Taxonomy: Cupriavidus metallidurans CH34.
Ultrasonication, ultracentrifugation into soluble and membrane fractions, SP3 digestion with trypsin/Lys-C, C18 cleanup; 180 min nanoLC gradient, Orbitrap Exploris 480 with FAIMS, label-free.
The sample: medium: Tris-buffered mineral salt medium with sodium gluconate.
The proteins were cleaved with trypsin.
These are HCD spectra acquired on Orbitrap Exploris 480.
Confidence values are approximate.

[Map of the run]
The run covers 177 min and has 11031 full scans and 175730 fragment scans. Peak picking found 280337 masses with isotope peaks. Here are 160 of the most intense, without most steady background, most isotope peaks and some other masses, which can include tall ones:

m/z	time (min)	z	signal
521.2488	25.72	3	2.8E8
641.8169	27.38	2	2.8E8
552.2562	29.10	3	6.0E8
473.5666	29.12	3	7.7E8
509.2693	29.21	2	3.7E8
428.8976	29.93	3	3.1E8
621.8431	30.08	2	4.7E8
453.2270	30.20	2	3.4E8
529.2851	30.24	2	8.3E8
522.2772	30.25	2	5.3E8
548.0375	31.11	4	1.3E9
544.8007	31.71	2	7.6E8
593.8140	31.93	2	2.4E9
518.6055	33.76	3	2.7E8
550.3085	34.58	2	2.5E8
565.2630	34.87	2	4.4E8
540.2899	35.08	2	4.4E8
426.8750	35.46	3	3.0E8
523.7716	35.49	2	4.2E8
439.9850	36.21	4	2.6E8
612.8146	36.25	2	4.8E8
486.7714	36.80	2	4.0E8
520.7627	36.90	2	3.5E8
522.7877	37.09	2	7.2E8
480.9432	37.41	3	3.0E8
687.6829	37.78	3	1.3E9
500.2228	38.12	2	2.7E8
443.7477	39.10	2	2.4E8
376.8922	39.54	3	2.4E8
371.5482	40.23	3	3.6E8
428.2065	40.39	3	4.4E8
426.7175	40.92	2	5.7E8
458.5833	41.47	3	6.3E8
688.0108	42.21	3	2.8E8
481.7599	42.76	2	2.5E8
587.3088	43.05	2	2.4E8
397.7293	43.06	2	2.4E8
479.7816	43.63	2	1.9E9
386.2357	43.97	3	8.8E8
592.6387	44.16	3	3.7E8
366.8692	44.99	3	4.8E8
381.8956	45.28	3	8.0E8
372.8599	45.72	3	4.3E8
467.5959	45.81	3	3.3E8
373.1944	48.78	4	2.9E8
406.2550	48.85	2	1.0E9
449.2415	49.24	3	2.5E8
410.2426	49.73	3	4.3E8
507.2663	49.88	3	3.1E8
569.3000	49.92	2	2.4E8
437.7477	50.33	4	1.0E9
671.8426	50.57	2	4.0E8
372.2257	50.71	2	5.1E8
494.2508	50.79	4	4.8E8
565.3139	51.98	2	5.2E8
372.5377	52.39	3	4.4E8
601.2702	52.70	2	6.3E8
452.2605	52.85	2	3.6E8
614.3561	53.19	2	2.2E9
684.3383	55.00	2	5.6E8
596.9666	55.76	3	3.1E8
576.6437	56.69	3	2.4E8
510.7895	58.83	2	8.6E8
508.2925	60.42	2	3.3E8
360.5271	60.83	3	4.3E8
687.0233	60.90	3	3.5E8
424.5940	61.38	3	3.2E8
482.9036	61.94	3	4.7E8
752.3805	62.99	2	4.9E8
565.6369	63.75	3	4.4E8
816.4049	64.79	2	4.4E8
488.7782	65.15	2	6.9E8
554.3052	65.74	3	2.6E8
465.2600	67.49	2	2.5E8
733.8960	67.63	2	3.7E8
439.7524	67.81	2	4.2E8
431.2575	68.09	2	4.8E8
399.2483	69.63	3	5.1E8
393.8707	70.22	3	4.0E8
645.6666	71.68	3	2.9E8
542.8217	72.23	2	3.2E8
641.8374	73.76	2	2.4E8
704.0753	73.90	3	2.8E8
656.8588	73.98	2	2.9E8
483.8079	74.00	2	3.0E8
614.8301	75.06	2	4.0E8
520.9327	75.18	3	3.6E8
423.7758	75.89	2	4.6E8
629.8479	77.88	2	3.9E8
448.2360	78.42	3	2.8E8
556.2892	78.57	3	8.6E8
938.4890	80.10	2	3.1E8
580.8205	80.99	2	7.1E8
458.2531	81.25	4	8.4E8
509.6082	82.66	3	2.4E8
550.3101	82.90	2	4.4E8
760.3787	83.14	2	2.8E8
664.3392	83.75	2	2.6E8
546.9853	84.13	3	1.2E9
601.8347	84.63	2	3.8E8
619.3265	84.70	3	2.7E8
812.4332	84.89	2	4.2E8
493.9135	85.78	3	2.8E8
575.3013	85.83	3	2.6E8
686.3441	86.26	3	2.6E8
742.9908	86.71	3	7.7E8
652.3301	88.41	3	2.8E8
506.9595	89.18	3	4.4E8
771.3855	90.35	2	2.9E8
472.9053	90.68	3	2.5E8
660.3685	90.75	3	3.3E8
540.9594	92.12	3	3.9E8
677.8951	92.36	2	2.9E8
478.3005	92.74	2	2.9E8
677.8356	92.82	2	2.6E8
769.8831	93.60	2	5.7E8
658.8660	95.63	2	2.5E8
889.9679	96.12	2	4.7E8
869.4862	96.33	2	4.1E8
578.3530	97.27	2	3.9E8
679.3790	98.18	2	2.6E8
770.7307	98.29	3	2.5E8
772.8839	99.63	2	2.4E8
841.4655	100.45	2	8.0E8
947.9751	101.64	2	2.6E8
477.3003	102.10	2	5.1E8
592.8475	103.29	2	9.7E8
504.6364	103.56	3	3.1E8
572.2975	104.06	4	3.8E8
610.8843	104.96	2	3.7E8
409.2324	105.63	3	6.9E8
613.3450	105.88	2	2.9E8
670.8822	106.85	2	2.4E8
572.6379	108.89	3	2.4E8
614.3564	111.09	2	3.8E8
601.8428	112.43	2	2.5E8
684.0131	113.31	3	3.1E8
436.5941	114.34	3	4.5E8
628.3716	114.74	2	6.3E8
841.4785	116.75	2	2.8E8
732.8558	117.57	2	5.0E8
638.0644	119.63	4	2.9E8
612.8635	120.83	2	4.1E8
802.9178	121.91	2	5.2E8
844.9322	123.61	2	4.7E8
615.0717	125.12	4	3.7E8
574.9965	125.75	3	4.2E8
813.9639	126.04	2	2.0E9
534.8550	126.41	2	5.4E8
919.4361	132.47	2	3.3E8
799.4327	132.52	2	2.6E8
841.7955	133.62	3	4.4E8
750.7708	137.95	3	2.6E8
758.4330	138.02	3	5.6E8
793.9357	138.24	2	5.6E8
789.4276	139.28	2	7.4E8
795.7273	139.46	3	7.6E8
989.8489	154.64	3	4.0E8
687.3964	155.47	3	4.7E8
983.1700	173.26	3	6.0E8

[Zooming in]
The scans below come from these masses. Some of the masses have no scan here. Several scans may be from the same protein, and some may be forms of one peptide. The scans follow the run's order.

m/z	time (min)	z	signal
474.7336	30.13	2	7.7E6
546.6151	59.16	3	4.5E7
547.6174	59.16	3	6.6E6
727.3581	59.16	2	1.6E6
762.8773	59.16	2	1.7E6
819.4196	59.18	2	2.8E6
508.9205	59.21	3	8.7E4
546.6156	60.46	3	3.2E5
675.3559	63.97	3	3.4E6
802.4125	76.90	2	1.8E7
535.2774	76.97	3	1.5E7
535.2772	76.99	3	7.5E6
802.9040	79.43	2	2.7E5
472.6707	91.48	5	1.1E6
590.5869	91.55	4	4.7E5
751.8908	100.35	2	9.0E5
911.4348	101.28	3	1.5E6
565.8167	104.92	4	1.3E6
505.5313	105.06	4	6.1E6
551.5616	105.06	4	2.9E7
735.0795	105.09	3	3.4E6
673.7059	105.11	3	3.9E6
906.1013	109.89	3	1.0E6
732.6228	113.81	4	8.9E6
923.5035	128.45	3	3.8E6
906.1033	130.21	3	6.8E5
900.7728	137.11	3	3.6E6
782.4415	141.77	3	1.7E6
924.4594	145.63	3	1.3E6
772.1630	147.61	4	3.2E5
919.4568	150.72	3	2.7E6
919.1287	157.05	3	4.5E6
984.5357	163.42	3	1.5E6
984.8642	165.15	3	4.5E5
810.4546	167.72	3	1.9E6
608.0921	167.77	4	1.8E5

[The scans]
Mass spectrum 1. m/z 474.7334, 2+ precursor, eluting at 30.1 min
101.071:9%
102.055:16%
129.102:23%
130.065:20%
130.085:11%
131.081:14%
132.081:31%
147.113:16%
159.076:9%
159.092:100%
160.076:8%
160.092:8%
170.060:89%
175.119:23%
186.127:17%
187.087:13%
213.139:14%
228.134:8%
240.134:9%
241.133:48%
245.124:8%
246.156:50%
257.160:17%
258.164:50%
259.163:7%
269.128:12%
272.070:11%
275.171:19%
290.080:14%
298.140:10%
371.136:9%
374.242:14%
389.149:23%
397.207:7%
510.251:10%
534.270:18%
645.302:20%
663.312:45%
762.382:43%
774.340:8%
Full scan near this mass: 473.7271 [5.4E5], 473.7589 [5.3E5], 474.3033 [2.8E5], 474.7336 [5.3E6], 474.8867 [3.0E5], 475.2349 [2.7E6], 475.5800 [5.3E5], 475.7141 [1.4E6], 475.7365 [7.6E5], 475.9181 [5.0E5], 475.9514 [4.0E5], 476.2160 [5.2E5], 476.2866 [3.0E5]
Peak assignments:
147.113 y1
275.171 y2
374.242 y3
534.270 y4
663.312 y5
762.382 y6
129.102 y1-H2O
130.085 y1-NH3
257.160 y2-H2O
645.302 y5-H2O
258.164 a2
371.136 int(VEC(cam)-H2O)
389.149 int(VEC(cam))
101.071 imm Q
102.055 imm E
159.092 imm W
Candidate: WVEC(cam)VQK
Confidence in the match: very high

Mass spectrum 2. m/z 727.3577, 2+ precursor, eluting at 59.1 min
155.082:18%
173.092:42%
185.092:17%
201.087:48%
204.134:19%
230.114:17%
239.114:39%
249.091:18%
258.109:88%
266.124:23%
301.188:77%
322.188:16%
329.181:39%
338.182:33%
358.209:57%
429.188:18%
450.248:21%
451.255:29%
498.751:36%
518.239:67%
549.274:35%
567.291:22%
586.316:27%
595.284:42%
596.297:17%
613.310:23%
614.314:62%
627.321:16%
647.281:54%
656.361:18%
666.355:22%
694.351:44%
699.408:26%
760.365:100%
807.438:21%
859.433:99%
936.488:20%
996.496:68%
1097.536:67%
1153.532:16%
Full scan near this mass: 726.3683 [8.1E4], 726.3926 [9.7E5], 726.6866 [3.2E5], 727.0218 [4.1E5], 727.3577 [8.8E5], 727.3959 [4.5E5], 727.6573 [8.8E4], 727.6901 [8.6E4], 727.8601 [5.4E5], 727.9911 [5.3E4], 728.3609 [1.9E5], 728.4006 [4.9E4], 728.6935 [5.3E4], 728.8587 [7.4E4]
Peak assignments:
204.134 y2
301.188 y3
358.209 y4
518.239 y5
647.281 y6
760.365 y7
859.433 y8
996.496 y9
498.751 y9 2+
1097.536 y10
549.274 y10 2+
627.321 y12 2+
201.087 b2
258.109 b3
595.284 b6
694.351 b7
807.438 b8
936.488 b9
1153.532 b11
173.092 a2
230.114 a3
567.291 a6
666.355 a7
155.082 int(GP)
239.114 int(TH)
338.182 int(VTH)
Candidate: AEGVTHVIEC(cam)GPGK
Confidence in the match: very high

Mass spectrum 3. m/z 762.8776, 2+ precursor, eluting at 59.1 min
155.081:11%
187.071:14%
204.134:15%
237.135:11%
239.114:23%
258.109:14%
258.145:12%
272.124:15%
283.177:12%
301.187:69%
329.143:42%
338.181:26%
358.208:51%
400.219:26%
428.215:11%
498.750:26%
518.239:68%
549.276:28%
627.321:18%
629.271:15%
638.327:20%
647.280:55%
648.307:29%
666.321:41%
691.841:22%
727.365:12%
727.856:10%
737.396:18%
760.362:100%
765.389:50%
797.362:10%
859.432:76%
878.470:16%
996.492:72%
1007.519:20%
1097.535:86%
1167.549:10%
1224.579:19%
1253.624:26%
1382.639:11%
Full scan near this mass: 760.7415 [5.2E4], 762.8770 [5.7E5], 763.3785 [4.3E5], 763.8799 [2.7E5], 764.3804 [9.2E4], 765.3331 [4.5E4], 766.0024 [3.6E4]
Compared with scan 2, the neutral mass is about 71.04 Da heavier. The two peak together, so the shorter may have broken off the longer in the ion source. Recurring here: that scan's y6, y7, y8, y9, y9 2+, y10, y10 2+ and y12 2+. Shifted by that mass: that scan's b2 to 272.124 (b3 here), b3 to 329.143 (b4 here), b6 to 666.321 (b7 here), b7 to 765.389 (b8 here), b8 to 878.470 (b9 here).
Peak assignments:
204.134 y2
301.187 y3
358.208 y4
518.239 y5
647.280 y6
760.362 y7
859.432 y8
996.492 y9
498.750 y9 2+
1097.535 y10
549.276 y10 2+
1253.624 y12
627.321 y12 2+
691.841 y13 2+
727.365 y14 2+
272.124 b3
329.143 b4
428.215 b5
666.321 b7
765.389 b8
878.470 b9
1007.519 b10
1167.549 b11
1224.579 b12
283.177 y3-H2O
629.271 y6-H2O
648.307 b7-H2O
400.219 a5
638.327 a7
737.396 a8
155.081 int(GP)
187.071 int(EG)
237.135 int(HV)
239.114 int(TH)
258.109 int(AEG)
258.145 int(GVT)
338.181 int(VTH)
Candidate: AAEGVTHVIEC(cam)GPGK
Confidence in the match: very high

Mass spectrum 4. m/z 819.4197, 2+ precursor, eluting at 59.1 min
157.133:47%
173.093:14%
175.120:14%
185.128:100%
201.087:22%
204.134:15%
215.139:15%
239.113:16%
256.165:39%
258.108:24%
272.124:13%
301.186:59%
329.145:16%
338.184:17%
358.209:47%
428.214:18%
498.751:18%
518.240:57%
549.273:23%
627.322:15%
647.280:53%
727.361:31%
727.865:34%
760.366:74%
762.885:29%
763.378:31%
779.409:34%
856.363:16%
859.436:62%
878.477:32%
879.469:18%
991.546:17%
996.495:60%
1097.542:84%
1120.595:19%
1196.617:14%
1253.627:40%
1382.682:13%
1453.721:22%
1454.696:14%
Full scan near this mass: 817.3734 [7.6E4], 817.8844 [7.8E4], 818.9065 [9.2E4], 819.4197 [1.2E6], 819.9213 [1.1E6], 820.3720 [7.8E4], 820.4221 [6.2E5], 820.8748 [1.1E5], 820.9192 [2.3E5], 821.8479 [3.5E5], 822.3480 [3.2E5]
Relative to scan 3, this peptide measures about 113.08 Da heavier. The two peak together, so the shorter may have broken off the longer in the ion source. The peaks in common include scan 3's y8, y9, y9 2+, y10, y10 2+, y12, y12 2+ and y14 2+. Moved by the same mass: scan 3's b7 to 779.409 (b8 here), b8 to 878.477 (b9 here), b9 to 991.546 (b10 here), b10 to 1120.595 (b11 here).
Peak assignments:
204.134 y2
301.186 y3
358.209 y4
518.240 y5
647.280 y6
760.366 y7
859.436 y8
996.495 y9
498.751 y9 2+
1097.542 y10
549.273 y10 2+
1196.617 y11
1253.627 y12
627.322 y12 2+
1382.682 y13
1453.721 y14
727.361 y14 2+
762.885 y15 2+
185.128 b2
256.165 b3
779.409 b8
878.477 b9
991.546 b10
1120.595 b11
157.133 a2
173.093 int(AE-CO)
201.087 int(AE)
239.113 int(TH)
258.108 int(AEG)
272.124 int(AAE)
329.145 int(AAEG)
338.184 int(VTH)
727.865 y14 2+ iso1
Candidate: IAAEGVTHVIEC(cam)GPGK
Confidence in the match: very high

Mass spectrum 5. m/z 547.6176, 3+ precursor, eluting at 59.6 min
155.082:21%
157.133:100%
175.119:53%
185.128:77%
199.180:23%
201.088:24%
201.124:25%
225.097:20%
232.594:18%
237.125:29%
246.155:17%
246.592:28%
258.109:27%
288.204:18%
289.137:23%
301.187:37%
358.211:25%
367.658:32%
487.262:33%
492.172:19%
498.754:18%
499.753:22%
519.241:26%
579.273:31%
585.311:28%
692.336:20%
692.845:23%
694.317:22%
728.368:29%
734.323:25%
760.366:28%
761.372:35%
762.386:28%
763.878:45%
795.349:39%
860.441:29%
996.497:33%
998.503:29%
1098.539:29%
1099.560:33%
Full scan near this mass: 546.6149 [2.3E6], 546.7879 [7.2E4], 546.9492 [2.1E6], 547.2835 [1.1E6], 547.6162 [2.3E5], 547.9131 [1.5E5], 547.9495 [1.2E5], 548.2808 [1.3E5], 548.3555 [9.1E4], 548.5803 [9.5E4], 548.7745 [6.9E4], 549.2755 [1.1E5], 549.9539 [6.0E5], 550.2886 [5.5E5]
Peak assignments:
301.187 y3
358.211 y4
760.366 y7
996.497 y9
498.754 y9 2+
185.128 b2
157.133 a2
258.109 int(AEG)
761.372 y7 iso1
Candidate: IAAEGVTHVIEC(cam)GPGK picked at isotope +3
Confidence in the match: moderate

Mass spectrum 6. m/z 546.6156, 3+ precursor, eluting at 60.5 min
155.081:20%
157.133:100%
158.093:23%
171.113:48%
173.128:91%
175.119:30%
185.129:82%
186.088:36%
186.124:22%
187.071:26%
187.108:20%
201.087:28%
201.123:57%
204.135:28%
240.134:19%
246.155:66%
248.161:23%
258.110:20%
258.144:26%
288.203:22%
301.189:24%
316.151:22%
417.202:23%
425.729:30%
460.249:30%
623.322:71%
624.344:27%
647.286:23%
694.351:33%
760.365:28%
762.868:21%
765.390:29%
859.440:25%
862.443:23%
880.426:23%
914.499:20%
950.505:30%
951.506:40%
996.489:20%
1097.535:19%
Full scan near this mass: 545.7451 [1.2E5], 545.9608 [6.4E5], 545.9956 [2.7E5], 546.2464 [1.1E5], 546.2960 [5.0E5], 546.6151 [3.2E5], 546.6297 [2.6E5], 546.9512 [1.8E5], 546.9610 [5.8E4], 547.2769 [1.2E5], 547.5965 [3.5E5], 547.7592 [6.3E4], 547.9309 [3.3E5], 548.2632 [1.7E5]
The same neutral mass as scan 4, at another charge. Recurring here: scan 4's y2, y3, y6, y7, y8, y9, y10 and y15 2+.
Peak assignments:
204.135 y2
301.189 y3
647.286 y6
760.365 y7
859.440 y8
996.489 y9
1097.535 y10
762.868 y15 2+
185.129 b2
186.124 y2-H2O
187.108 y2-NH3
624.344 b7-H2O
157.133 a2
240.134 int(GVT-H2O)
258.110 int(AEG)
258.144 int(GVT)
Candidate: IAAEGVTHVIEC(cam)GPGK
Confidence in the match: very high

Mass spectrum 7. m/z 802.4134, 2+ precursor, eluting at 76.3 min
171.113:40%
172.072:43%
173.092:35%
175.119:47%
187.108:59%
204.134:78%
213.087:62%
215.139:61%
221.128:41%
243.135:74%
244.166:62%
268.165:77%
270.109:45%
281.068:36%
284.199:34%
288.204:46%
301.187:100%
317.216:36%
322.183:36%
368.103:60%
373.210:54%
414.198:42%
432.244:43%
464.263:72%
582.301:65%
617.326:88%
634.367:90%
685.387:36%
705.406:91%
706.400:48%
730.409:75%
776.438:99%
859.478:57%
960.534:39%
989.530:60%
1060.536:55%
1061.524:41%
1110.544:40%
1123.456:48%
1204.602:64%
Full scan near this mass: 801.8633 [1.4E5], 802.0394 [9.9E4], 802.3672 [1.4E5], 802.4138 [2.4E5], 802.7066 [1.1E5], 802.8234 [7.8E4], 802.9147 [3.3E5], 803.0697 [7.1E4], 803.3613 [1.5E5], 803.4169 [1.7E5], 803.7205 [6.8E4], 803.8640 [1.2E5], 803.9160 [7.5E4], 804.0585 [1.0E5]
Peak assignments:
204.134 y2
317.216 y3
432.244 y4
617.326 y6
730.409 y7
989.530 y10
173.092 b2
187.108 y2-NH3
268.165 b3-H2O
373.210 int(STAL)
414.198 int(LGQD)
Candidate: ATLEEASTALGQDIGK
Confidence in the match: high

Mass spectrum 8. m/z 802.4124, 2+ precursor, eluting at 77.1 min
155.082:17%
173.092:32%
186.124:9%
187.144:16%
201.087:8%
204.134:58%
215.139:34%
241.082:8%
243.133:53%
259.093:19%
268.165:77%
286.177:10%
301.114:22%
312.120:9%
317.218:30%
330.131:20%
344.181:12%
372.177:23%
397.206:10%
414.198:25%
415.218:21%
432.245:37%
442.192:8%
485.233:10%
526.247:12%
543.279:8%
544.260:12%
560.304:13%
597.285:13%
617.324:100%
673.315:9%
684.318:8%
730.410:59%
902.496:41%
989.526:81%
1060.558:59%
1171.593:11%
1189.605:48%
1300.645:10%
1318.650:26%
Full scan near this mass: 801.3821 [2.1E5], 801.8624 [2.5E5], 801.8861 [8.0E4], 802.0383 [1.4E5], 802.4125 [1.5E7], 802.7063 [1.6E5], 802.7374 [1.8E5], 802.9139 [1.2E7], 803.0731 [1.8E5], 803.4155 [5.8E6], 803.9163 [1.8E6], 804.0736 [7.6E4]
Same precursor as scan 7. Recurring here: that scan's b2, y2, y3, y4, y6, y7 and y10.
Peak assignments:
204.134 y2
317.218 y3
432.245 y4
560.304 y5
617.324 y6
730.410 y7
902.496 y9
989.526 y10
1060.558 y11
1189.605 y12
1318.650 y13
173.092 b2
286.177 b3
415.218 b4
544.260 b5
186.124 y2-H2O
543.279 y5-NH3
1171.593 y12-H2O
1300.645 y13-H2O
155.082 b2-H2O
268.165 b3-H2O
397.206 b4-H2O
526.247 b5-H2O
597.285 b6-H2O
684.318 b7-H2O
187.144 int(TL-CO)
201.087 int(EA)
215.139 int(TL)
241.082 int(EE-H2O)
243.133 int(LE)
259.093 int(EE)
301.114 int(GQD)
312.120 int(EEA-H2O)
330.131 int(EEA)
344.181 int(TLE)
372.177 int(LEE)
414.198 int(LGQD)
Candidate: ATLEEASTALGQDIGK
Confidence in the match: very high

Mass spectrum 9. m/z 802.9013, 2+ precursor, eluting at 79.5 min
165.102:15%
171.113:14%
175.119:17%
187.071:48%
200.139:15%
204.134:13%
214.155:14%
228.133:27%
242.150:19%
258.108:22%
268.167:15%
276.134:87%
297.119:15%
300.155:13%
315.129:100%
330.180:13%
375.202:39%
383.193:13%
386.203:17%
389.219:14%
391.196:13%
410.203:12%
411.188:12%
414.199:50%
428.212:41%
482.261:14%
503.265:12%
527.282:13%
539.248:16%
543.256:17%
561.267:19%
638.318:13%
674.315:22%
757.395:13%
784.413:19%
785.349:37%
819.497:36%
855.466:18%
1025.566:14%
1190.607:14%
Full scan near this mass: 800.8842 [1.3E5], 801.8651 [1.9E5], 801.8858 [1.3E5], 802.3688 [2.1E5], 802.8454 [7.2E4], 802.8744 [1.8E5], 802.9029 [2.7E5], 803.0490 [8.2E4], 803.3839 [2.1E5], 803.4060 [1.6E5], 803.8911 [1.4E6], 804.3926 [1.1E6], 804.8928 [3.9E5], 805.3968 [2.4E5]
Peak assignments: none made
Candidate: unidentified

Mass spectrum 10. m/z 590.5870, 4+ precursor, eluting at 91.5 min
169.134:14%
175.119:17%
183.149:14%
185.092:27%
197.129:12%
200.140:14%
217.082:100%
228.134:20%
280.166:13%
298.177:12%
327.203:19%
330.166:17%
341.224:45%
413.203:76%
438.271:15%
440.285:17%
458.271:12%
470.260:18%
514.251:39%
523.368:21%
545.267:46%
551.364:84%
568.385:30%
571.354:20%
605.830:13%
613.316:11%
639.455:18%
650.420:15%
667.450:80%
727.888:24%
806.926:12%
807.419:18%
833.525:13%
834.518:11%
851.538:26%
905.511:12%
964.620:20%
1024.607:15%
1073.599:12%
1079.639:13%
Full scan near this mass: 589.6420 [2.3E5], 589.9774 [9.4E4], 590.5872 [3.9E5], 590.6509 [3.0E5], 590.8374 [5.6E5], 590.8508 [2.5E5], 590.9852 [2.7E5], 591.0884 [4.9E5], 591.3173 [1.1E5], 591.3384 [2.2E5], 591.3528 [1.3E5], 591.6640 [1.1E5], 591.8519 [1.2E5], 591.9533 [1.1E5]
Peak assignments:
175.119 y1
545.267 y5
1073.599 y10
605.830 y11 2+
727.888 y13 2+
806.926 y15 2+
341.224 b3
551.364 b5
834.518 b8
523.368 a5
Candidate: RALPLPVSAPFHSSLLKPASDR
Confidence in the match: high

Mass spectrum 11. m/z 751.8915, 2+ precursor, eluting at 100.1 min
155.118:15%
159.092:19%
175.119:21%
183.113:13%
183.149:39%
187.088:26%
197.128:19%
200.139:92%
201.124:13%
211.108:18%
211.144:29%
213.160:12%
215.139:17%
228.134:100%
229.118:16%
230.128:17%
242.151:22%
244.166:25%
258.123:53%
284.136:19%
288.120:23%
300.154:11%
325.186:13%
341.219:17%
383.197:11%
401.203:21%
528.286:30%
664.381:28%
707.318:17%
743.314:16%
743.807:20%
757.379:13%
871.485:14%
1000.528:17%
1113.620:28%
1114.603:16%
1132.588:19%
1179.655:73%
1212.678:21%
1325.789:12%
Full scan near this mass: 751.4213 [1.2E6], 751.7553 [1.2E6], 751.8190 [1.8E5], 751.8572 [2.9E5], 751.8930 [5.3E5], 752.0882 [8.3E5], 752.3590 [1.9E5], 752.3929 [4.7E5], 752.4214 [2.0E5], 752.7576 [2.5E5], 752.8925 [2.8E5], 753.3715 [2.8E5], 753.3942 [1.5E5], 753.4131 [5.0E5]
Peak assignments:
284.136 y3
383.197 y4
664.381 y7
1132.588 y13
258.123 b2
230.128 a2
159.092 imm W
Candidate: AWLDAGGPAPALVAGH
Confidence in the match: moderate

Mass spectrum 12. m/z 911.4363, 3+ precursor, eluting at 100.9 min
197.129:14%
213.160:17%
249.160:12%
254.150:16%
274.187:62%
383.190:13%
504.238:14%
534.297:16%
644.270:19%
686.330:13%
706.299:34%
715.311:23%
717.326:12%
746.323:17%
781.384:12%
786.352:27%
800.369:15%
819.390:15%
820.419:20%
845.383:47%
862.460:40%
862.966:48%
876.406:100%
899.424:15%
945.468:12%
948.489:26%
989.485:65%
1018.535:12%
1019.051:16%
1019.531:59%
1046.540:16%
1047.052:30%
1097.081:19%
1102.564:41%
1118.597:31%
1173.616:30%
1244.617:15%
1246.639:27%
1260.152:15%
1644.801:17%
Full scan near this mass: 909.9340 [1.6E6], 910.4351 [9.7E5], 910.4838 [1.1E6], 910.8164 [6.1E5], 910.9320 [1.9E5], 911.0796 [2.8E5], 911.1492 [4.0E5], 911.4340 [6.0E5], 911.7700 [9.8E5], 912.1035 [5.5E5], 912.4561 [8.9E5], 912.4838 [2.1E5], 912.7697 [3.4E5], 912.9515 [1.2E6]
Peak assignments:
274.187 y2
504.238 y4
706.299 y6
819.390 y7
876.406 y8
989.485 y9
1102.564 y10
1173.616 y11
746.323 b7
845.383 b8
781.384 b8-CH4SO
197.129 int(VP)
254.150 int(PVG)
383.190 int(PVGE)
Candidate: AQAM(ox)QEAVPVGEGGM(ox)AAILGLSDDDVR
Confidence in the match: high

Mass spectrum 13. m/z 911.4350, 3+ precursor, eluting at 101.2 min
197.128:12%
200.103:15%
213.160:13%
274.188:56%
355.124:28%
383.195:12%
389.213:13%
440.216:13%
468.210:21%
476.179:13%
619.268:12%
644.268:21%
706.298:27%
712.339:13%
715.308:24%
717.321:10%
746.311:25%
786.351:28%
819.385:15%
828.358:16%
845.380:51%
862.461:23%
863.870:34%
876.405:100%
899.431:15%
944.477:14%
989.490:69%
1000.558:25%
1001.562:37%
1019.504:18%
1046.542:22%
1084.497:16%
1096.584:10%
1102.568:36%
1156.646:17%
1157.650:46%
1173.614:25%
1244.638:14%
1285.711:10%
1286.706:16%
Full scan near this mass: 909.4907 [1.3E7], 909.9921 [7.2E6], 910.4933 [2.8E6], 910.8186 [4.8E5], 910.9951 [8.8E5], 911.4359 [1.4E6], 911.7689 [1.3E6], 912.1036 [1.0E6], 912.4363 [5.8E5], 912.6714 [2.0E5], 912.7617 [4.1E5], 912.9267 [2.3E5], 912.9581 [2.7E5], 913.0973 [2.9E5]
The same precursor as scan 12 and at about the same time. The peaks in common include that scan's b8, y2, y6, y7, y8, y9, y10 and y11.
Peak assignments:
274.188 y2
389.213 y3
619.268 y5
706.298 y6
819.385 y7
876.405 y8
989.490 y9
1102.568 y10
1173.614 y11
1244.638 y12
200.103 b2
746.311 b7
845.380 b8
828.358 b8-NH3
197.128 int(VP)
383.195 int(PVGE)
440.216 int(PVGEG)
476.179 int(AM(ox)QE)
Candidate: AQAM(ox)QEAVPVGEGGM(ox)AAILGLSDDDVR
Confidence in the match: very high

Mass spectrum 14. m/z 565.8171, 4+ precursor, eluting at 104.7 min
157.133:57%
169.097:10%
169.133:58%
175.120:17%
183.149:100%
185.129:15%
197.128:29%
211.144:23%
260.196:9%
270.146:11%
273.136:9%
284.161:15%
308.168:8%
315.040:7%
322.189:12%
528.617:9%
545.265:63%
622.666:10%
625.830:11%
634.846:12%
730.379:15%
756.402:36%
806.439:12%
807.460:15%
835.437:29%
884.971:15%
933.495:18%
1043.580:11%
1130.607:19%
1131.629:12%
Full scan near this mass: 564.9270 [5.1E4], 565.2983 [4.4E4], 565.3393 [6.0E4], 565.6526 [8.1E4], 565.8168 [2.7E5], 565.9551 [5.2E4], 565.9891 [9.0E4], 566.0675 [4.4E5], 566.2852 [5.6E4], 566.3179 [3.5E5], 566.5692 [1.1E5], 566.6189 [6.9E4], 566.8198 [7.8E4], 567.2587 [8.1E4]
Peak assignments:
175.120 y1
545.265 y5
273.136 y5 2+
730.379 y6
1043.580 y9
1130.607 y10
756.402 y13 2+
835.437 y15 2+
884.971 y16 2+
933.495 y17 2+
622.666 y17 3+
185.129 b2
625.830 y11-NH3 2+
157.133 a2
169.097 int(AP)
169.133 int(PV-CO)
183.149 int(LP-CO)
197.128 int(PV)
211.144 int(LP)
284.161 int(PVS)
Candidate: ALPLPVSAPFHSSLLK(cam)PASDR
Confidence in the match: high

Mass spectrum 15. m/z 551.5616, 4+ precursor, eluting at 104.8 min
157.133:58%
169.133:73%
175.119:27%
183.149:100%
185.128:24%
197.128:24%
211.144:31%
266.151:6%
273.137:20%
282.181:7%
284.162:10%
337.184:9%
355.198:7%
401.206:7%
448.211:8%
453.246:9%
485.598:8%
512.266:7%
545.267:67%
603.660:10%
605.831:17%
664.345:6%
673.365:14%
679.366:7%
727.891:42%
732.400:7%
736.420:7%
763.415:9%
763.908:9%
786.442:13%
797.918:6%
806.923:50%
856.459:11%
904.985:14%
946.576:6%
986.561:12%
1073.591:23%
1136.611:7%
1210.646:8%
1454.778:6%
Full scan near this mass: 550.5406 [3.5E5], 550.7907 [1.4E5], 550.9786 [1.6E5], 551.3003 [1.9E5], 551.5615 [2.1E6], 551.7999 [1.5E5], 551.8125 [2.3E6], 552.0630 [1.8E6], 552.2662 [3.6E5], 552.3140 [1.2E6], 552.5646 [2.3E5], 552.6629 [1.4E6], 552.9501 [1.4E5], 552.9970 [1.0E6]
Against scan 14, the neutral mass is about 57.02 Da lighter. Shared peaks include that scan's b2, y1, y5 and y5 2+. Shifted by that mass, divided by the ion's charge: that scan's y6 to 673.365, y9 to 986.561, y10 to 1073.591, y13 2+ to 727.891, y15 2+ to 806.923.
Peak assignments:
175.119 y1
448.211 y4
545.267 y5
273.137 y5 2+
673.365 y6
337.184 y6 2+
786.442 y7
986.561 y9
1073.591 y10
1210.646 y11
605.831 y11 2+
679.366 y12 2+
453.246 y12 3+
1454.778 y13
727.891 y13 2+
485.598 y13 3+
763.415 y14 2+
806.923 y15 2+
856.459 y16 2+
904.985 y17 2+
603.660 y17 3+
185.128 b2
282.181 b3
797.918 y15-H2O 2+
157.133 a2
169.133 int(PV-CO)
183.149 int(LP-CO)
197.128 int(PV)
211.144 int(LP)
266.151 int(PVS-H2O)
284.162 int(PVS)
355.198 int(PVSA)
Candidate: ALPLPVSAPFHSSLLKPASDR
Confidence in the match: very high

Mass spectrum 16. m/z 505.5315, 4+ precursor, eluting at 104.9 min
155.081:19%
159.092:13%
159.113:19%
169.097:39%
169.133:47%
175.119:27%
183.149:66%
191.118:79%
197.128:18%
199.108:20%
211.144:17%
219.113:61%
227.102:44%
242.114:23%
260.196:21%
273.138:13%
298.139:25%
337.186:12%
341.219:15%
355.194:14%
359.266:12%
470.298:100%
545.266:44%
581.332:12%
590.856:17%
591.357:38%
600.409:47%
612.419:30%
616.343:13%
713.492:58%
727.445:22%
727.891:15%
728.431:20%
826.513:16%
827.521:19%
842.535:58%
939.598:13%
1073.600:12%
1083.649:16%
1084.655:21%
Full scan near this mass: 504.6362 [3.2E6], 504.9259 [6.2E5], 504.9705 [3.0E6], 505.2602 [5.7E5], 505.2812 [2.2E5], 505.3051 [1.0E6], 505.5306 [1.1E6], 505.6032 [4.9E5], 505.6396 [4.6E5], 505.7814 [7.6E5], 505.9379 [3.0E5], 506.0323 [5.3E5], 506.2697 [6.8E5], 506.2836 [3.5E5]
Compared with scan 15, this peptide measures about 184.12 Da lighter. The two peak together, so the shorter may have broken off the longer in the ion source. The peaks in common include that scan's y1, y5, y5 2+, y6 2+, y10 and y13 2+.
Peak assignments:
175.119 y1
545.266 y5
273.138 y5 2+
337.186 y6 2+
1073.600 y10
727.891 y13 2+
211.144 b2
183.149 a2
Candidate: PLPVSAPFHSSLLKPASDR
Confidence in the match: high

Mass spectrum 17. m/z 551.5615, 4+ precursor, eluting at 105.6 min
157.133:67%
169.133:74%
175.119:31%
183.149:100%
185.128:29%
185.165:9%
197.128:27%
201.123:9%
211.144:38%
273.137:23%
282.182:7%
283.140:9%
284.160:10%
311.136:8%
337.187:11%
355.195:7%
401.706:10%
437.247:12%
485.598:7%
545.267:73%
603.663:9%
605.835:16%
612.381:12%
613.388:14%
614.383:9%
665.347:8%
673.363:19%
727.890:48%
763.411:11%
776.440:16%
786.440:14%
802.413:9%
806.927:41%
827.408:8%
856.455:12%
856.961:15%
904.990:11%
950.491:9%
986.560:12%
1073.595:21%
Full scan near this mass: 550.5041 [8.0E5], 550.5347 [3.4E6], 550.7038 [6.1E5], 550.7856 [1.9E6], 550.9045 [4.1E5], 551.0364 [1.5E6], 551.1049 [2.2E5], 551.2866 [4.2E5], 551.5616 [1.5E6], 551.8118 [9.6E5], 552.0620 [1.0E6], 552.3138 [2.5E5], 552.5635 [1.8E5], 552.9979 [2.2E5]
The same precursor as scan 15. Recurring here: scan 15's y11 2+, y13 2+, y13 3+, y14 2+, y15 2+, y16 2+, y17 2+ and y17 3+.
Peak assignments:
175.119 y1
545.267 y5
273.137 y5 2+
673.363 y6
337.187 y6 2+
786.440 y7
986.560 y9
1073.595 y10
605.835 y11 2+
727.890 y13 2+
485.598 y13 3+
763.411 y14 2+
806.927 y15 2+
856.455 y16 2+
904.990 y17 2+
603.663 y17 3+
185.128 b2
282.182 b3
157.133 a2
169.133 int(PV-CO)
183.149 int(LP-CO)
197.128 int(PV)
201.123 int(SL)
211.144 int(LP)
284.160 int(PVS)
355.195 int(PVSA)
856.961 y16 2+ iso1
Candidate: ALPLPVSAPFHSSLLKPASDR
Confidence in the match: very high

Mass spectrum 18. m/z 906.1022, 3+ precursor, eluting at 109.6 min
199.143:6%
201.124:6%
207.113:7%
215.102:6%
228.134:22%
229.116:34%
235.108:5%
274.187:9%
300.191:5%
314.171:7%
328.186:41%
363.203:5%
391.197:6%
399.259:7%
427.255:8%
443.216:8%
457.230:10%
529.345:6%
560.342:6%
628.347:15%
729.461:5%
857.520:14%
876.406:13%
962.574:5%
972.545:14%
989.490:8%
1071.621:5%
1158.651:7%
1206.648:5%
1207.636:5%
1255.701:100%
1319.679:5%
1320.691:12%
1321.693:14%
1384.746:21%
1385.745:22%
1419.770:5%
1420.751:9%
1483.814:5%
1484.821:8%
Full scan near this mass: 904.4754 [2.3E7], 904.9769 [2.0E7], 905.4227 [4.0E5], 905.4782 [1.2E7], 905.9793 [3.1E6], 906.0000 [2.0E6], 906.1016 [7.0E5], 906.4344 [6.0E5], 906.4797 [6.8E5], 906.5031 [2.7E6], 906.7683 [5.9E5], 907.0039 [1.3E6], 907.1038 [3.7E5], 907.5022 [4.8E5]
Peak assignments:
274.187 y2
876.406 y8
989.490 y9
Candidate: AQAM(ox)QEAVPVGEGGMAAILGLSDDDVR
Confidence in the match: very low
Also possible: AQAMQEAVPVGEGGM(ox)AAILGLSDDDVR, very low
The doubt is over which residue is modified.
Probable co-eluting peptide: IDVVEPSVDQTVQILR, 2+, precursor 906.00. Ions: b2 229.116, b3 328.186, b4 427.255, y4 529.345, y6 729.461, y7 857.520, y8 972.545, y9 1071.621, y10 1158.651, y11 1255.701, y12 1384.746, y13 1483.814

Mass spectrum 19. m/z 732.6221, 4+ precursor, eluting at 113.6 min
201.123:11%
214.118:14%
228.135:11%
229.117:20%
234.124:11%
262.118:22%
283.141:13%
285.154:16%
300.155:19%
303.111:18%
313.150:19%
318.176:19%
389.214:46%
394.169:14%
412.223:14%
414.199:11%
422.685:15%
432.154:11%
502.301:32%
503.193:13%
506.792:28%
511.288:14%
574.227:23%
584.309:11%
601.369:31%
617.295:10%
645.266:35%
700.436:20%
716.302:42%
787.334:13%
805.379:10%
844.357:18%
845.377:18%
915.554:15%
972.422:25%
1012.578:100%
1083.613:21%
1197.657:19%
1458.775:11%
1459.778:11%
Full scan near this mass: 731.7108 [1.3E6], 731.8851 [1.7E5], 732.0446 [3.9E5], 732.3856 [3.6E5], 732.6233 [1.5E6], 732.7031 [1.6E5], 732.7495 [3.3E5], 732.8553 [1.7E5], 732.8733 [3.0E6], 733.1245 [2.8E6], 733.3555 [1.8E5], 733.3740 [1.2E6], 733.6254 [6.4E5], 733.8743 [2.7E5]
Peak assignments:
318.176 y3
389.214 y4
502.301 y5
601.369 y6
700.436 y7
1012.578 y10
506.792 y10 2+
1083.613 y11
1197.657 y12
1458.775 y14
303.111 b3
503.193 b5
574.227 b6
645.266 b7
716.302 b8
787.334 b9
844.357 b10
972.422 b12
201.123 int(VE-CO)
214.118 int(VN)
228.135 int(QV)
229.117 int(VE)
234.124 int(NF-CO)
262.118 int(NF)
283.141 int(NAP)
285.154 int(AVN)
300.155 int(VEA)
313.150 int(PSQ)
414.199 int(EAVN)
432.154 int(AC(cam)AE)
511.288 int(PSQVV)
1459.778 y14 iso1
Candidate: AAC(cam)AEAAAAGAGVVEAVNFNAPSQVVIAGNK
Confidence in the match: very high

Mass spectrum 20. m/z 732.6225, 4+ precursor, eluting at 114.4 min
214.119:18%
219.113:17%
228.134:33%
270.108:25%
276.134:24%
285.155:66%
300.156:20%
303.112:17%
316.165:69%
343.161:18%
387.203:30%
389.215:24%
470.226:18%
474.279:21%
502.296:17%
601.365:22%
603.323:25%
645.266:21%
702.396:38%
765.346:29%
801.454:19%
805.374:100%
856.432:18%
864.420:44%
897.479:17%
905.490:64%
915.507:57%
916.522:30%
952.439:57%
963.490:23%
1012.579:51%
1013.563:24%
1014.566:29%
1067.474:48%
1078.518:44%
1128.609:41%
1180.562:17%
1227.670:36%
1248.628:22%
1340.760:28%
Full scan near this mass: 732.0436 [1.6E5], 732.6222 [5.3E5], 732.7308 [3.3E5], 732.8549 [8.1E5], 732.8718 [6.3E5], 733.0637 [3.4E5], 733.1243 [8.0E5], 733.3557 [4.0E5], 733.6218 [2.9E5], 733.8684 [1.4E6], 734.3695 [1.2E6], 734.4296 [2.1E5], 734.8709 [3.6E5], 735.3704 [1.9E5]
Same precursor as scan 19. The peaks in common include that scan's b3, b7, y4, y5, y6 and y10.
Peak assignments:
389.215 y4
502.296 y5
601.365 y6
1012.579 y10
303.112 b3
645.266 b7
Candidate: AAC(cam)AEAAAAGAGVVEAVNFNAPSQVVIAGNK
Confidence in the match: low
Probable co-eluting peptide: GLNLDFPLSDDMK, 2+, precursor 732.85. Ions: b3 285.155, y7 805.374, y8 952.439, y9 1067.474, y10 1180.562

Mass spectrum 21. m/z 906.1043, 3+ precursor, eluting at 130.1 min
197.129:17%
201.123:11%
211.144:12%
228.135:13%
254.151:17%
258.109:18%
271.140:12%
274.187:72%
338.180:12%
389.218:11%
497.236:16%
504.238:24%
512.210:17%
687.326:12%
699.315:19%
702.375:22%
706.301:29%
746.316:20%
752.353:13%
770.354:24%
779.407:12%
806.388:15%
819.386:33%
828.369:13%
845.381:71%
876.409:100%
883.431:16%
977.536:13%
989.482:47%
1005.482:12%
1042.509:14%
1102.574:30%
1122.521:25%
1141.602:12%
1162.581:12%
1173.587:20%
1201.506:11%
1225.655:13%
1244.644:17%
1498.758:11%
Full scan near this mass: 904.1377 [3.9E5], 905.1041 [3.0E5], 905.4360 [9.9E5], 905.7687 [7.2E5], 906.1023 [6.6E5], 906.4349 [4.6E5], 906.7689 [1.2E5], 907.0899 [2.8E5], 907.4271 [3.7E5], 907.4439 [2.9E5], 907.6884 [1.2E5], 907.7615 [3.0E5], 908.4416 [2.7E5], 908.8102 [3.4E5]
Relative to scan 13, the neutral mass is about 15.99 Da lighter. Recurring here: that scan's y2, y3, y6, y7, y8, y9, y10 and y12.
Peak assignments:
274.187 y2
389.218 y3
504.238 y4
706.301 y6
819.386 y7
876.409 y8
989.482 y9
1102.574 y10
1244.644 y12
271.140 b3
746.316 b7
845.381 b8
828.369 b8-NH3
197.129 int(VP)
201.123 int(LS)
254.151 int(PVG)
258.109 int(QE)
497.236 int(PVGEGG)
Candidate: AQAM(ox)QEAVPVGEGGMAAILGLSDDDVR
Confidence in the match: high

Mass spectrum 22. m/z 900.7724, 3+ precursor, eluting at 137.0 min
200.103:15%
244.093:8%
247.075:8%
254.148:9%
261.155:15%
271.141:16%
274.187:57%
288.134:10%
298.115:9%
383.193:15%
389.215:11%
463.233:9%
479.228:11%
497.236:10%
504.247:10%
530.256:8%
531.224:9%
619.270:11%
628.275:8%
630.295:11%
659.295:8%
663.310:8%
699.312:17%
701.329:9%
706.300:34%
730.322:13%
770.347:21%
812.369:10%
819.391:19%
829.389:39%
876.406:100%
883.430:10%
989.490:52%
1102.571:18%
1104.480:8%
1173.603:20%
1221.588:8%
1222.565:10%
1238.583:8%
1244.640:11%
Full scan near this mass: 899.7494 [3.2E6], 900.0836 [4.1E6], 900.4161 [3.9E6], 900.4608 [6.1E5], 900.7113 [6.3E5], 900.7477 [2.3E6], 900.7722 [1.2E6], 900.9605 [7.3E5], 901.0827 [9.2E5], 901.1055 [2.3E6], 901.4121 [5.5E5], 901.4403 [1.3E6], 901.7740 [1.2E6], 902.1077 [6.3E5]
Relative to scan 21, this peptide measures about 16.00 Da lighter. Shared peaks include that scan's y3, y4, y6, y7, y8, y9, y10 and y12. Moved by the same mass: scan 21's b7 to 730.322, b8 to 829.389.
Peak assignments:
274.187 y2
389.215 y3
504.247 y4
619.270 y5
706.300 y6
819.391 y7
876.406 y8
989.490 y9
1102.571 y10
1173.603 y11
1244.640 y12
200.103 b2
271.141 b3
730.322 b7
829.389 b8
812.369 b8-NH3
244.093 int(GEG)
254.148 int(PVG)
383.193 int(PVGE)
497.236 int(PVGEGG)
Candidate: AQAMQEAVPVGEGGMAAILGLSDDDVR
Confidence in the match: very high

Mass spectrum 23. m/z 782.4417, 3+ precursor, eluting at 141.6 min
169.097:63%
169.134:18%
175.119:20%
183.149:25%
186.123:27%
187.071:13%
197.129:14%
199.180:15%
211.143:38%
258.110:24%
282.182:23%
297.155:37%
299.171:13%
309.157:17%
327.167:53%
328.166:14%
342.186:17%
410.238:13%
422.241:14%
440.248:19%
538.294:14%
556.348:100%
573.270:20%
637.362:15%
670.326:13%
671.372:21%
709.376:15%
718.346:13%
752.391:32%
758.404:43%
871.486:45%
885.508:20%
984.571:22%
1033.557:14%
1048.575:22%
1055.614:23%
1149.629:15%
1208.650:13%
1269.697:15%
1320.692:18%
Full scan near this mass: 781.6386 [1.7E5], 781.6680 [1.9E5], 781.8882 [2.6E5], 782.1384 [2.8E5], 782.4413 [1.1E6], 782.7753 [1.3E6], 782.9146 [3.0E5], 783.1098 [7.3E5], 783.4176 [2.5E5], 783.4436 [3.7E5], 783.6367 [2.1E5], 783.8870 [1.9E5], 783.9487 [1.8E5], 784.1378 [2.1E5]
Peak assignments:
556.348 y5
671.372 y6
758.404 y7
871.486 y8
984.571 y9
1055.614 y10
1269.697 y12
327.167 b4
440.248 b5
309.157 b4-H2O
422.241 b5-H2O
299.171 a4
282.182 int(PAI)
297.155 int(PAQ)
410.238 int(PAQI)
538.294 int(PLVNN)
637.362 int(PLVNNV)
Candidate: SAPAIPLVNNVDVAIISDPAQIK
Confidence in the match: high

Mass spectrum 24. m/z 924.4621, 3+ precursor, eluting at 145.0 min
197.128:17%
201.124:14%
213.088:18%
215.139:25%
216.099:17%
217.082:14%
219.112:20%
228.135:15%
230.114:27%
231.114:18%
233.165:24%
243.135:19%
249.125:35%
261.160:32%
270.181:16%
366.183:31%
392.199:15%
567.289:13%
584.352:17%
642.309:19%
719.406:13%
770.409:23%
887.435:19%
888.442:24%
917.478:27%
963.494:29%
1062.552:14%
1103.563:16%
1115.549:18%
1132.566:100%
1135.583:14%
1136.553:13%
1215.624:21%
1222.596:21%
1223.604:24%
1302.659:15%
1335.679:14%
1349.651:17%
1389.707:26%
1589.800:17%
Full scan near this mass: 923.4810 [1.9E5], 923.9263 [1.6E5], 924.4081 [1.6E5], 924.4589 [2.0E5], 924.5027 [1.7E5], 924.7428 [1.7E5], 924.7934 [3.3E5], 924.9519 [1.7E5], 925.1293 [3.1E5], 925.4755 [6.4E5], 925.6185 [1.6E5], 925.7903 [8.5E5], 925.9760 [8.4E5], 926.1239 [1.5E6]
Peak assignments:
584.352 y5
770.409 y7
917.478 y8
1215.624 y11
219.112 b2
366.183 b3
Candidate: FAFVFPGQGSQSVGM(ox)LNAFADNPVVR
Confidence in the match: low

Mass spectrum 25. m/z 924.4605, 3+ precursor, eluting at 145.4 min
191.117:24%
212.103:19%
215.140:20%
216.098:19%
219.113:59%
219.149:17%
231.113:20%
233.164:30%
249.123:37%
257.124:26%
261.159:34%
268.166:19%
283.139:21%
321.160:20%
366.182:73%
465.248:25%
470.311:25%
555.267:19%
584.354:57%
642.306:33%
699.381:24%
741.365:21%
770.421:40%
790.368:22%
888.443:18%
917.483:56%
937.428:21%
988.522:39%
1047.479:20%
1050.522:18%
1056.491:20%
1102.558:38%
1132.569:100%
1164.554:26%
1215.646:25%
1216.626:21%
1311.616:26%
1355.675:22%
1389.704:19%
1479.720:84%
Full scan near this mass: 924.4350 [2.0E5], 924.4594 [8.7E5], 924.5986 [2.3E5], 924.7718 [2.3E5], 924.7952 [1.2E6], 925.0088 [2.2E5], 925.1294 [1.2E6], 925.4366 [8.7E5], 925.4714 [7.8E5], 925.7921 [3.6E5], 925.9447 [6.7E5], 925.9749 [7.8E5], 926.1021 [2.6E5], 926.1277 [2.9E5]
Peak assignments:
470.311 y4
584.354 y5
699.381 y6
770.421 y7
917.483 y8
988.522 y9
1102.558 y10
1215.646 y11
219.113 b2
366.182 b3
465.248 b4
191.117 a2
283.139 int(PGQ)
Candidate: FAFVFPGQGSQSVGM(ox)LNAFADNPVVR
Confidence in the match: high

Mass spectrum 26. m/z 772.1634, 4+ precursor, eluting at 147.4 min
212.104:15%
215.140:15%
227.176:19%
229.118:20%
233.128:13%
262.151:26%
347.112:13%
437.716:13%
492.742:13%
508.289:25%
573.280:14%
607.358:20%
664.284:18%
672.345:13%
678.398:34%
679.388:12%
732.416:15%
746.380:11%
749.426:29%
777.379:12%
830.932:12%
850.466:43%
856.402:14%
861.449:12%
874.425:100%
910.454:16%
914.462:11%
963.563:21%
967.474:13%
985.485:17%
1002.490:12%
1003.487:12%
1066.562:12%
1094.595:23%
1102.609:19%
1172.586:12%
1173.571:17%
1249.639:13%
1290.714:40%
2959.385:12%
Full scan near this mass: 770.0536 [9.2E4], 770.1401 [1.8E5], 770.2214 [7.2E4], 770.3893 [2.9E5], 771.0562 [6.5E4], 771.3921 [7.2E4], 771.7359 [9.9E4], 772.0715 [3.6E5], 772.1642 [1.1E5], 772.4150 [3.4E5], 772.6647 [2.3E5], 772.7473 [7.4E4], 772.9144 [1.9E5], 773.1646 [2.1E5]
Peak assignments:
508.289 y4
607.358 y5
678.398 y6
749.426 y7
850.466 y8
963.563 y9
1094.595 y10
1290.714 y12
227.176 b2
910.454 b9
732.416 y7-NH3
Candidate: LIAEGPAEELNLTTNTQPVMLTAAVAVYR
Confidence in the match: high

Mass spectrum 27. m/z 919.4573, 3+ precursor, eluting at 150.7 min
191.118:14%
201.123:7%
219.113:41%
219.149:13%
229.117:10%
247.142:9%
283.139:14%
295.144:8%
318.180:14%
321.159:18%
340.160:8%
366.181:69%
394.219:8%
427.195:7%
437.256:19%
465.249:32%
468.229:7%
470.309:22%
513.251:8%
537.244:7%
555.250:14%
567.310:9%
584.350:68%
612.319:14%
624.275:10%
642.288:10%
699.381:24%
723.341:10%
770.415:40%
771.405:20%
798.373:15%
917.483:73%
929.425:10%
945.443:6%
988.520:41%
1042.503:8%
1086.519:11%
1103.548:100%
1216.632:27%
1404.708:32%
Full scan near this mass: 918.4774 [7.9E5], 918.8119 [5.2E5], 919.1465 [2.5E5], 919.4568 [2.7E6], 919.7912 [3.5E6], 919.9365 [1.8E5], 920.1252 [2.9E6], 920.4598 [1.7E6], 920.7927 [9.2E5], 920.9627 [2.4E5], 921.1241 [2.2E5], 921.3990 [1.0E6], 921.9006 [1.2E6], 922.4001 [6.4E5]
Compared with scan 25, the neutral mass is about 15.01 Da lighter. Shared peaks include that scan's b3, b4, y4, y5, y6, y7, y8 and y9.
Peak assignments:
470.309 y4
584.350 y5
699.381 y6
770.415 y7
917.483 y8
988.520 y9
1103.548 y10
1216.632 y11
219.113 b2
366.181 b3
465.249 b4
612.319 b5
1086.519 y10-NH3
191.118 a2
437.256 a4
201.123 int(LN(deam)-CO)
219.149 int(FV-CO)
229.117 int(LN(deam))
247.142 int(FV)
283.139 int(PGQ)
318.180 int(AFV)
340.160 int(PGQG)
427.195 int(PGQGS)
555.250 int(PGQGSQ)
Candidate: FAFVFPGQGSQSVGMLN(deam)AFADNPVVR
Confidence in the match: very high

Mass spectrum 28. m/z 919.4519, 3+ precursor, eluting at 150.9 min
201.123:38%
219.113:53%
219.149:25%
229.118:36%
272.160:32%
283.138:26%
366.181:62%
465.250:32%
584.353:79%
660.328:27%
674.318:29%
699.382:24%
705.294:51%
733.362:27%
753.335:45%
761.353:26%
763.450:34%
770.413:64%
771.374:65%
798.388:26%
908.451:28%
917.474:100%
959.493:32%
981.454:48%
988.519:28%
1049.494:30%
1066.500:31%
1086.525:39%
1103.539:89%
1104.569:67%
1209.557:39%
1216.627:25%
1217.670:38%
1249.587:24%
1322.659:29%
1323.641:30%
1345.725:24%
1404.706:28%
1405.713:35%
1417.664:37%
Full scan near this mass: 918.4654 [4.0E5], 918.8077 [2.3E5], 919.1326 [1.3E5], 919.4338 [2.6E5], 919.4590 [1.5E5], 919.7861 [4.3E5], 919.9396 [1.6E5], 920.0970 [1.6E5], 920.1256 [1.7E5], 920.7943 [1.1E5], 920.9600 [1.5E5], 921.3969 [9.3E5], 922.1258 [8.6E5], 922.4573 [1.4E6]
Same precursor as scan 27 and at about the same time. The peaks in common include scan 27's b4, y5, y6, y7, y8, y9, y10 and y11.
Peak assignments:
584.353 y5
699.382 y6
770.413 y7
917.474 y8
988.519 y9
1103.539 y10
1216.627 y11
1404.706 y13
219.113 b2
366.181 b3
465.250 b4
1086.525 y10-NH3
283.138 int(PGQ)
1405.713 y13 iso1
Candidate: FAFVFPGQGSQSVGMLN(deam)AFADNPVVR
Confidence in the match: high

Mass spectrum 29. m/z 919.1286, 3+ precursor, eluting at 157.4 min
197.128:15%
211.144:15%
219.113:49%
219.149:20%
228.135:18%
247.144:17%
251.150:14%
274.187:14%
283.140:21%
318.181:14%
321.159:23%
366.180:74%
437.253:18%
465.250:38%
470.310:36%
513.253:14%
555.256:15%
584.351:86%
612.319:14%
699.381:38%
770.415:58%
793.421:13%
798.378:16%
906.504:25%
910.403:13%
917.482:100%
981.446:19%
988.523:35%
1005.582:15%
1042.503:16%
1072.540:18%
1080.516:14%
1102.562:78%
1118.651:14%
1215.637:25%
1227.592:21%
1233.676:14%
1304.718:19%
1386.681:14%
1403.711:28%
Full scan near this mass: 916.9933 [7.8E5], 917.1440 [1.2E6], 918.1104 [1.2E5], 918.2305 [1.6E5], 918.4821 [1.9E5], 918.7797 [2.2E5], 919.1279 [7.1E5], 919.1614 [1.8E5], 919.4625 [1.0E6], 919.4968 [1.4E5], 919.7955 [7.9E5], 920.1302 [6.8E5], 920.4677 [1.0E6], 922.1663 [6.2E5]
Compared with scan 28, this peptide measures about 0.97 Da lighter. The peaks in common include scan 28's b2, b3, b4, y5, y6, y7, y8 and y9. Moved by the same mass: that scan's y10 to 1102.562, y11 to 1215.637, y13 to 1403.711.
Peak assignments:
274.187 y2
470.310 y4
584.351 y5
699.381 y6
770.415 y7
917.482 y8
988.523 y9
1102.562 y10
1215.637 y11
1403.711 y13
1072.540 y21 2+
219.113 b2
366.180 b3
465.250 b4
612.319 b5
1386.681 y13-NH3
437.253 a4
197.128 int(PV)
219.149 int(FV-CO)
228.135 int(LN)
247.144 int(FV)
283.140 int(PGQ)
318.181 int(AFV)
555.256 int(PGQGSQ)
Candidate: FAFVFPGQGSQSVGMLNAFADNPVVR
Confidence in the match: very high

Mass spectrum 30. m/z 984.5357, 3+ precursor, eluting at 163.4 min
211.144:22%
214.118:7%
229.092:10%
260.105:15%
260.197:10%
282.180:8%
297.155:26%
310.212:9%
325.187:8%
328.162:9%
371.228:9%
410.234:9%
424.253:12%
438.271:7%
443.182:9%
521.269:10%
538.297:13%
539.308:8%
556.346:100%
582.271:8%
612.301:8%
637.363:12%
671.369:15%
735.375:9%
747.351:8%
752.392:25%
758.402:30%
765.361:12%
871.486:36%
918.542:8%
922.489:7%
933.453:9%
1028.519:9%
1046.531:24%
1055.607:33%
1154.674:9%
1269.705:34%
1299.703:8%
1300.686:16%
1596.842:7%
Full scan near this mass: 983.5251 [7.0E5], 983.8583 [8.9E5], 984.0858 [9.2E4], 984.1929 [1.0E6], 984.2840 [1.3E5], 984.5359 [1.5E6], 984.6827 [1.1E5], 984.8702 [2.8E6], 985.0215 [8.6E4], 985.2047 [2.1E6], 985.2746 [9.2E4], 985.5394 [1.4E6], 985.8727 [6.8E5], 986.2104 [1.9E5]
Against scan 23, the neutral mass is about 606.28 Da heavier. Shared peaks include that scan's y5, y6, y7, y8, y10 and y12. Shifted by that mass: scan 23's b4 to 933.453 (b10 here), b5 to 1046.531 (b11 here).
Peak assignments:
260.197 y2
556.346 y5
671.369 y6
758.402 y7
871.486 y8
1055.607 y10
1154.674 y11
1269.705 y12
1596.842 y15
260.105 b3
765.361 b8
933.453 b10
1046.531 b11
371.228 y3-NH3
747.351 b8-H2O
1028.519 b11-H2O
211.144 int(IP)
214.118 int(VN)
229.092 int(NN)
282.180 int(PAI)
297.155 int(PAQ)
310.212 int(PLV)
328.162 int(VNN)
424.253 int(PLVN)
538.297 int(PLVNN)
637.363 int(PLVNNV)
Candidate: MAGLSFSAPAIPLVNNVDVAIISDPAQIK
Confidence in the match: high

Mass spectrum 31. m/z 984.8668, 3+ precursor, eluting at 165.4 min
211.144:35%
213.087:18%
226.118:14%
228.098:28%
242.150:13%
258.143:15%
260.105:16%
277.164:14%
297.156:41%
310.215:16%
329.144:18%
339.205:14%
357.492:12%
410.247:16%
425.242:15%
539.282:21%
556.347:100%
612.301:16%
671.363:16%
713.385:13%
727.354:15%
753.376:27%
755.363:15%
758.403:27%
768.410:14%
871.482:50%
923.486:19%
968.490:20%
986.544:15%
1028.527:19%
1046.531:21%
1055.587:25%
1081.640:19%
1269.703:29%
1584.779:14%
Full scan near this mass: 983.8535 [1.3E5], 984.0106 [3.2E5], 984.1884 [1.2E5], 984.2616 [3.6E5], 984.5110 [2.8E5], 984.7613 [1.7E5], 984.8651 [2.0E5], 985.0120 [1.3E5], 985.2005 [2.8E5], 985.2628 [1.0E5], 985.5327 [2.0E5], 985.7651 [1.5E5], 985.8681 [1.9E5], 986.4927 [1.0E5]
Peak assignments:
556.347 y5
671.363 y6
758.403 y7
871.482 y8
1269.703 y12
260.105 b3
1046.531 b11
1028.527 b11-H2O
242.150 int(AGL)
258.143 int(GLS)
297.156 int(PAQ)
329.144 int(NVD)
Candidate: MAGLSFSAPAIPLVNNVDVAIISDPAQIK picked at isotope +1
Confidence in the match: moderate
Also possible: MAGLSFSAPAIPLVNN(deam)VDVAIISDPAQIK, very low; MAGLSFSAPAIPLVN(deam)NVDVAIISDPAQIK, very low
Either deamidation, or the instrument picked a heavier isotope.

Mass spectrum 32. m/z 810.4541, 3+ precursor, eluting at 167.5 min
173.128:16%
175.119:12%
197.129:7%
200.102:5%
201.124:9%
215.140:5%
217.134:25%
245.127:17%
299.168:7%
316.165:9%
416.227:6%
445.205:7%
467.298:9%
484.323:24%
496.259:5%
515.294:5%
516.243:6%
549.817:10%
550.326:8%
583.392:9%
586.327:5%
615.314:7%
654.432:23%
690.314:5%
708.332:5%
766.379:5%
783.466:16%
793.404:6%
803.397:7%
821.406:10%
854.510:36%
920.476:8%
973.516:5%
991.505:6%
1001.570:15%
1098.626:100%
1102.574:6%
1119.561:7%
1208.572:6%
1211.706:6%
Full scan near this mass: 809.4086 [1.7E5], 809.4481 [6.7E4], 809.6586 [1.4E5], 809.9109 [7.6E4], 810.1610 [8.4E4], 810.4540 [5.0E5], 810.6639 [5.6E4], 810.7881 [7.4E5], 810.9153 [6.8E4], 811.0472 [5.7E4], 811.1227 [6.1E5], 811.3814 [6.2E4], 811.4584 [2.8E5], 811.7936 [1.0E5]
Peak assignments:
175.119 y1
484.323 y4
583.392 y5
654.432 y6
783.466 y7
854.510 y8
1001.570 y9
1098.626 y10
549.817 y10 2+
1211.706 y11
201.124 b2
708.332 b7
821.406 b8
920.476 b9
991.505 b10
1119.561 b12
467.298 y4-NH3
690.314 b7-H2O
803.397 b8-H2O
973.516 b10-H2O
173.128 a2
793.404 a8
197.129 int(VP)
200.102 int(AAG)
217.134 int(PF-CO)
245.127 int(PF)
299.168 int(VAAG)
316.165 int(PFA)
445.205 int(PFAE)
516.243 int(PFAEA)
615.314 int(PFAEAV)
Candidate: SLGEYSALVAAGVIPFAEAVPLVR
Confidence in the match: very high

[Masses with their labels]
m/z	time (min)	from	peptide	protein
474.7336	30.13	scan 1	WVEC(cam)VQK	fabD
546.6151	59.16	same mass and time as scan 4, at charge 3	IAAEGVTHVIEC(cam)GPGK	fabD
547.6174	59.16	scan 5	IAAEGVTHVIEC(cam)GPGK picked at isotope +3 (uncertain)	fabD, if the peptide is right
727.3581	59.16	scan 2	AEGVTHVIEC(cam)GPGK	fabD
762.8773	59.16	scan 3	AAEGVTHVIEC(cam)GPGK	fabD
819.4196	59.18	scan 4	IAAEGVTHVIEC(cam)GPGK	fabD
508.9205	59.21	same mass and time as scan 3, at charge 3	AAEGVTHVIEC(cam)GPGK	fabD
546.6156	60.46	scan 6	IAAEGVTHVIEC(cam)GPGK	fabD
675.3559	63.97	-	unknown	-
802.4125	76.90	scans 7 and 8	ATLEEASTALGQDIGK	fabD
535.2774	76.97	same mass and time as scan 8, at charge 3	ATLEEASTALGQDIGK	fabD
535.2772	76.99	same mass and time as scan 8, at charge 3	ATLEEASTALGQDIGK	fabD
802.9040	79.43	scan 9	unknown	-
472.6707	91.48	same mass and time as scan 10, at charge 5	RALPLPVSAPFHSSLLKPASDR	fabD
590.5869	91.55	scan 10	RALPLPVSAPFHSSLLKPASDR	fabD
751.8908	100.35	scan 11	AWLDAGGPAPALVAGH (uncertain)	fabD, if the peptide is right
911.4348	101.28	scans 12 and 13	AQAM(ox)QEAVPVGEGGM(ox)AAILGLSDDDVR	fabD
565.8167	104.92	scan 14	ALPLPVSAPFHSSLLK(cam)PASDR	fabD
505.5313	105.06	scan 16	PLPVSAPFHSSLLKPASDR	fabD
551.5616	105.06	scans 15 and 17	ALPLPVSAPFHSSLLKPASDR	fabD
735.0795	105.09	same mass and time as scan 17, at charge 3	ALPLPVSAPFHSSLLKPASDR	fabD
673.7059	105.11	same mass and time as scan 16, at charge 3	PLPVSAPFHSSLLKPASDR	fabD
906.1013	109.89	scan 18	AQAM(ox)QEAVPVGEGGMAAILGLSDDDVR (only a guess)	fabD, if the peptide is right
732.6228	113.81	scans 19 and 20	AAC(cam)AEAAAAGAGVVEAVNFNAPSQVVIAGNK	fabD
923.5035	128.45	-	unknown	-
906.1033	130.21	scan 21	AQAM(ox)QEAVPVGEGGMAAILGLSDDDVR	fabD
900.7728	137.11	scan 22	AQAMQEAVPVGEGGMAAILGLSDDDVR	fabD
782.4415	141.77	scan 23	SAPAIPLVNNVDVAIISDPAQIK	fabD
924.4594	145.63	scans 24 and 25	FAFVFPGQGSQSVGM(ox)LNAFADNPVVR	fabD
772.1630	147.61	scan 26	LIAEGPAEELNLTTNTQPVMLTAAVAVYR	fabD
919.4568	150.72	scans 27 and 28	FAFVFPGQGSQSVGMLN(deam)AFADNPVVR	fabD
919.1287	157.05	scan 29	FAFVFPGQGSQSVGMLNAFADNPVVR	fabD
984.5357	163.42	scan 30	MAGLSFSAPAIPLVNNVDVAIISDPAQIK	fabD
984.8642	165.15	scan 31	MAGLSFSAPAIPLVNNVDVAIISDPAQIK picked at isotope +1 (uncertain)	fabD
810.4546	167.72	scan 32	SLGEYSALVAAGVIPFAEAVPLVR	fabD
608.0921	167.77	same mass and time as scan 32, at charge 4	SLGEYSALVAAGVIPFAEAVPLVR	fabD

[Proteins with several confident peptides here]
- Scans 1, 2, 3, 4, 6, 7, 8, 10, 12, 13, 14, 15, 16, 17, 19, 21, 22, 23, 25, 26, 27, 28, 29, 30, 31 and 32: 15 peptides of Malonyl CoA-acyl carrier protein transacylase (fabD, Q1LKM0). These scans cover residues 3-73, 90-113, 116-173, 190-211, 216-244 and 257-279 of its 311 residues. Scans 5, 11, 18, 20 and 24 may belong here too.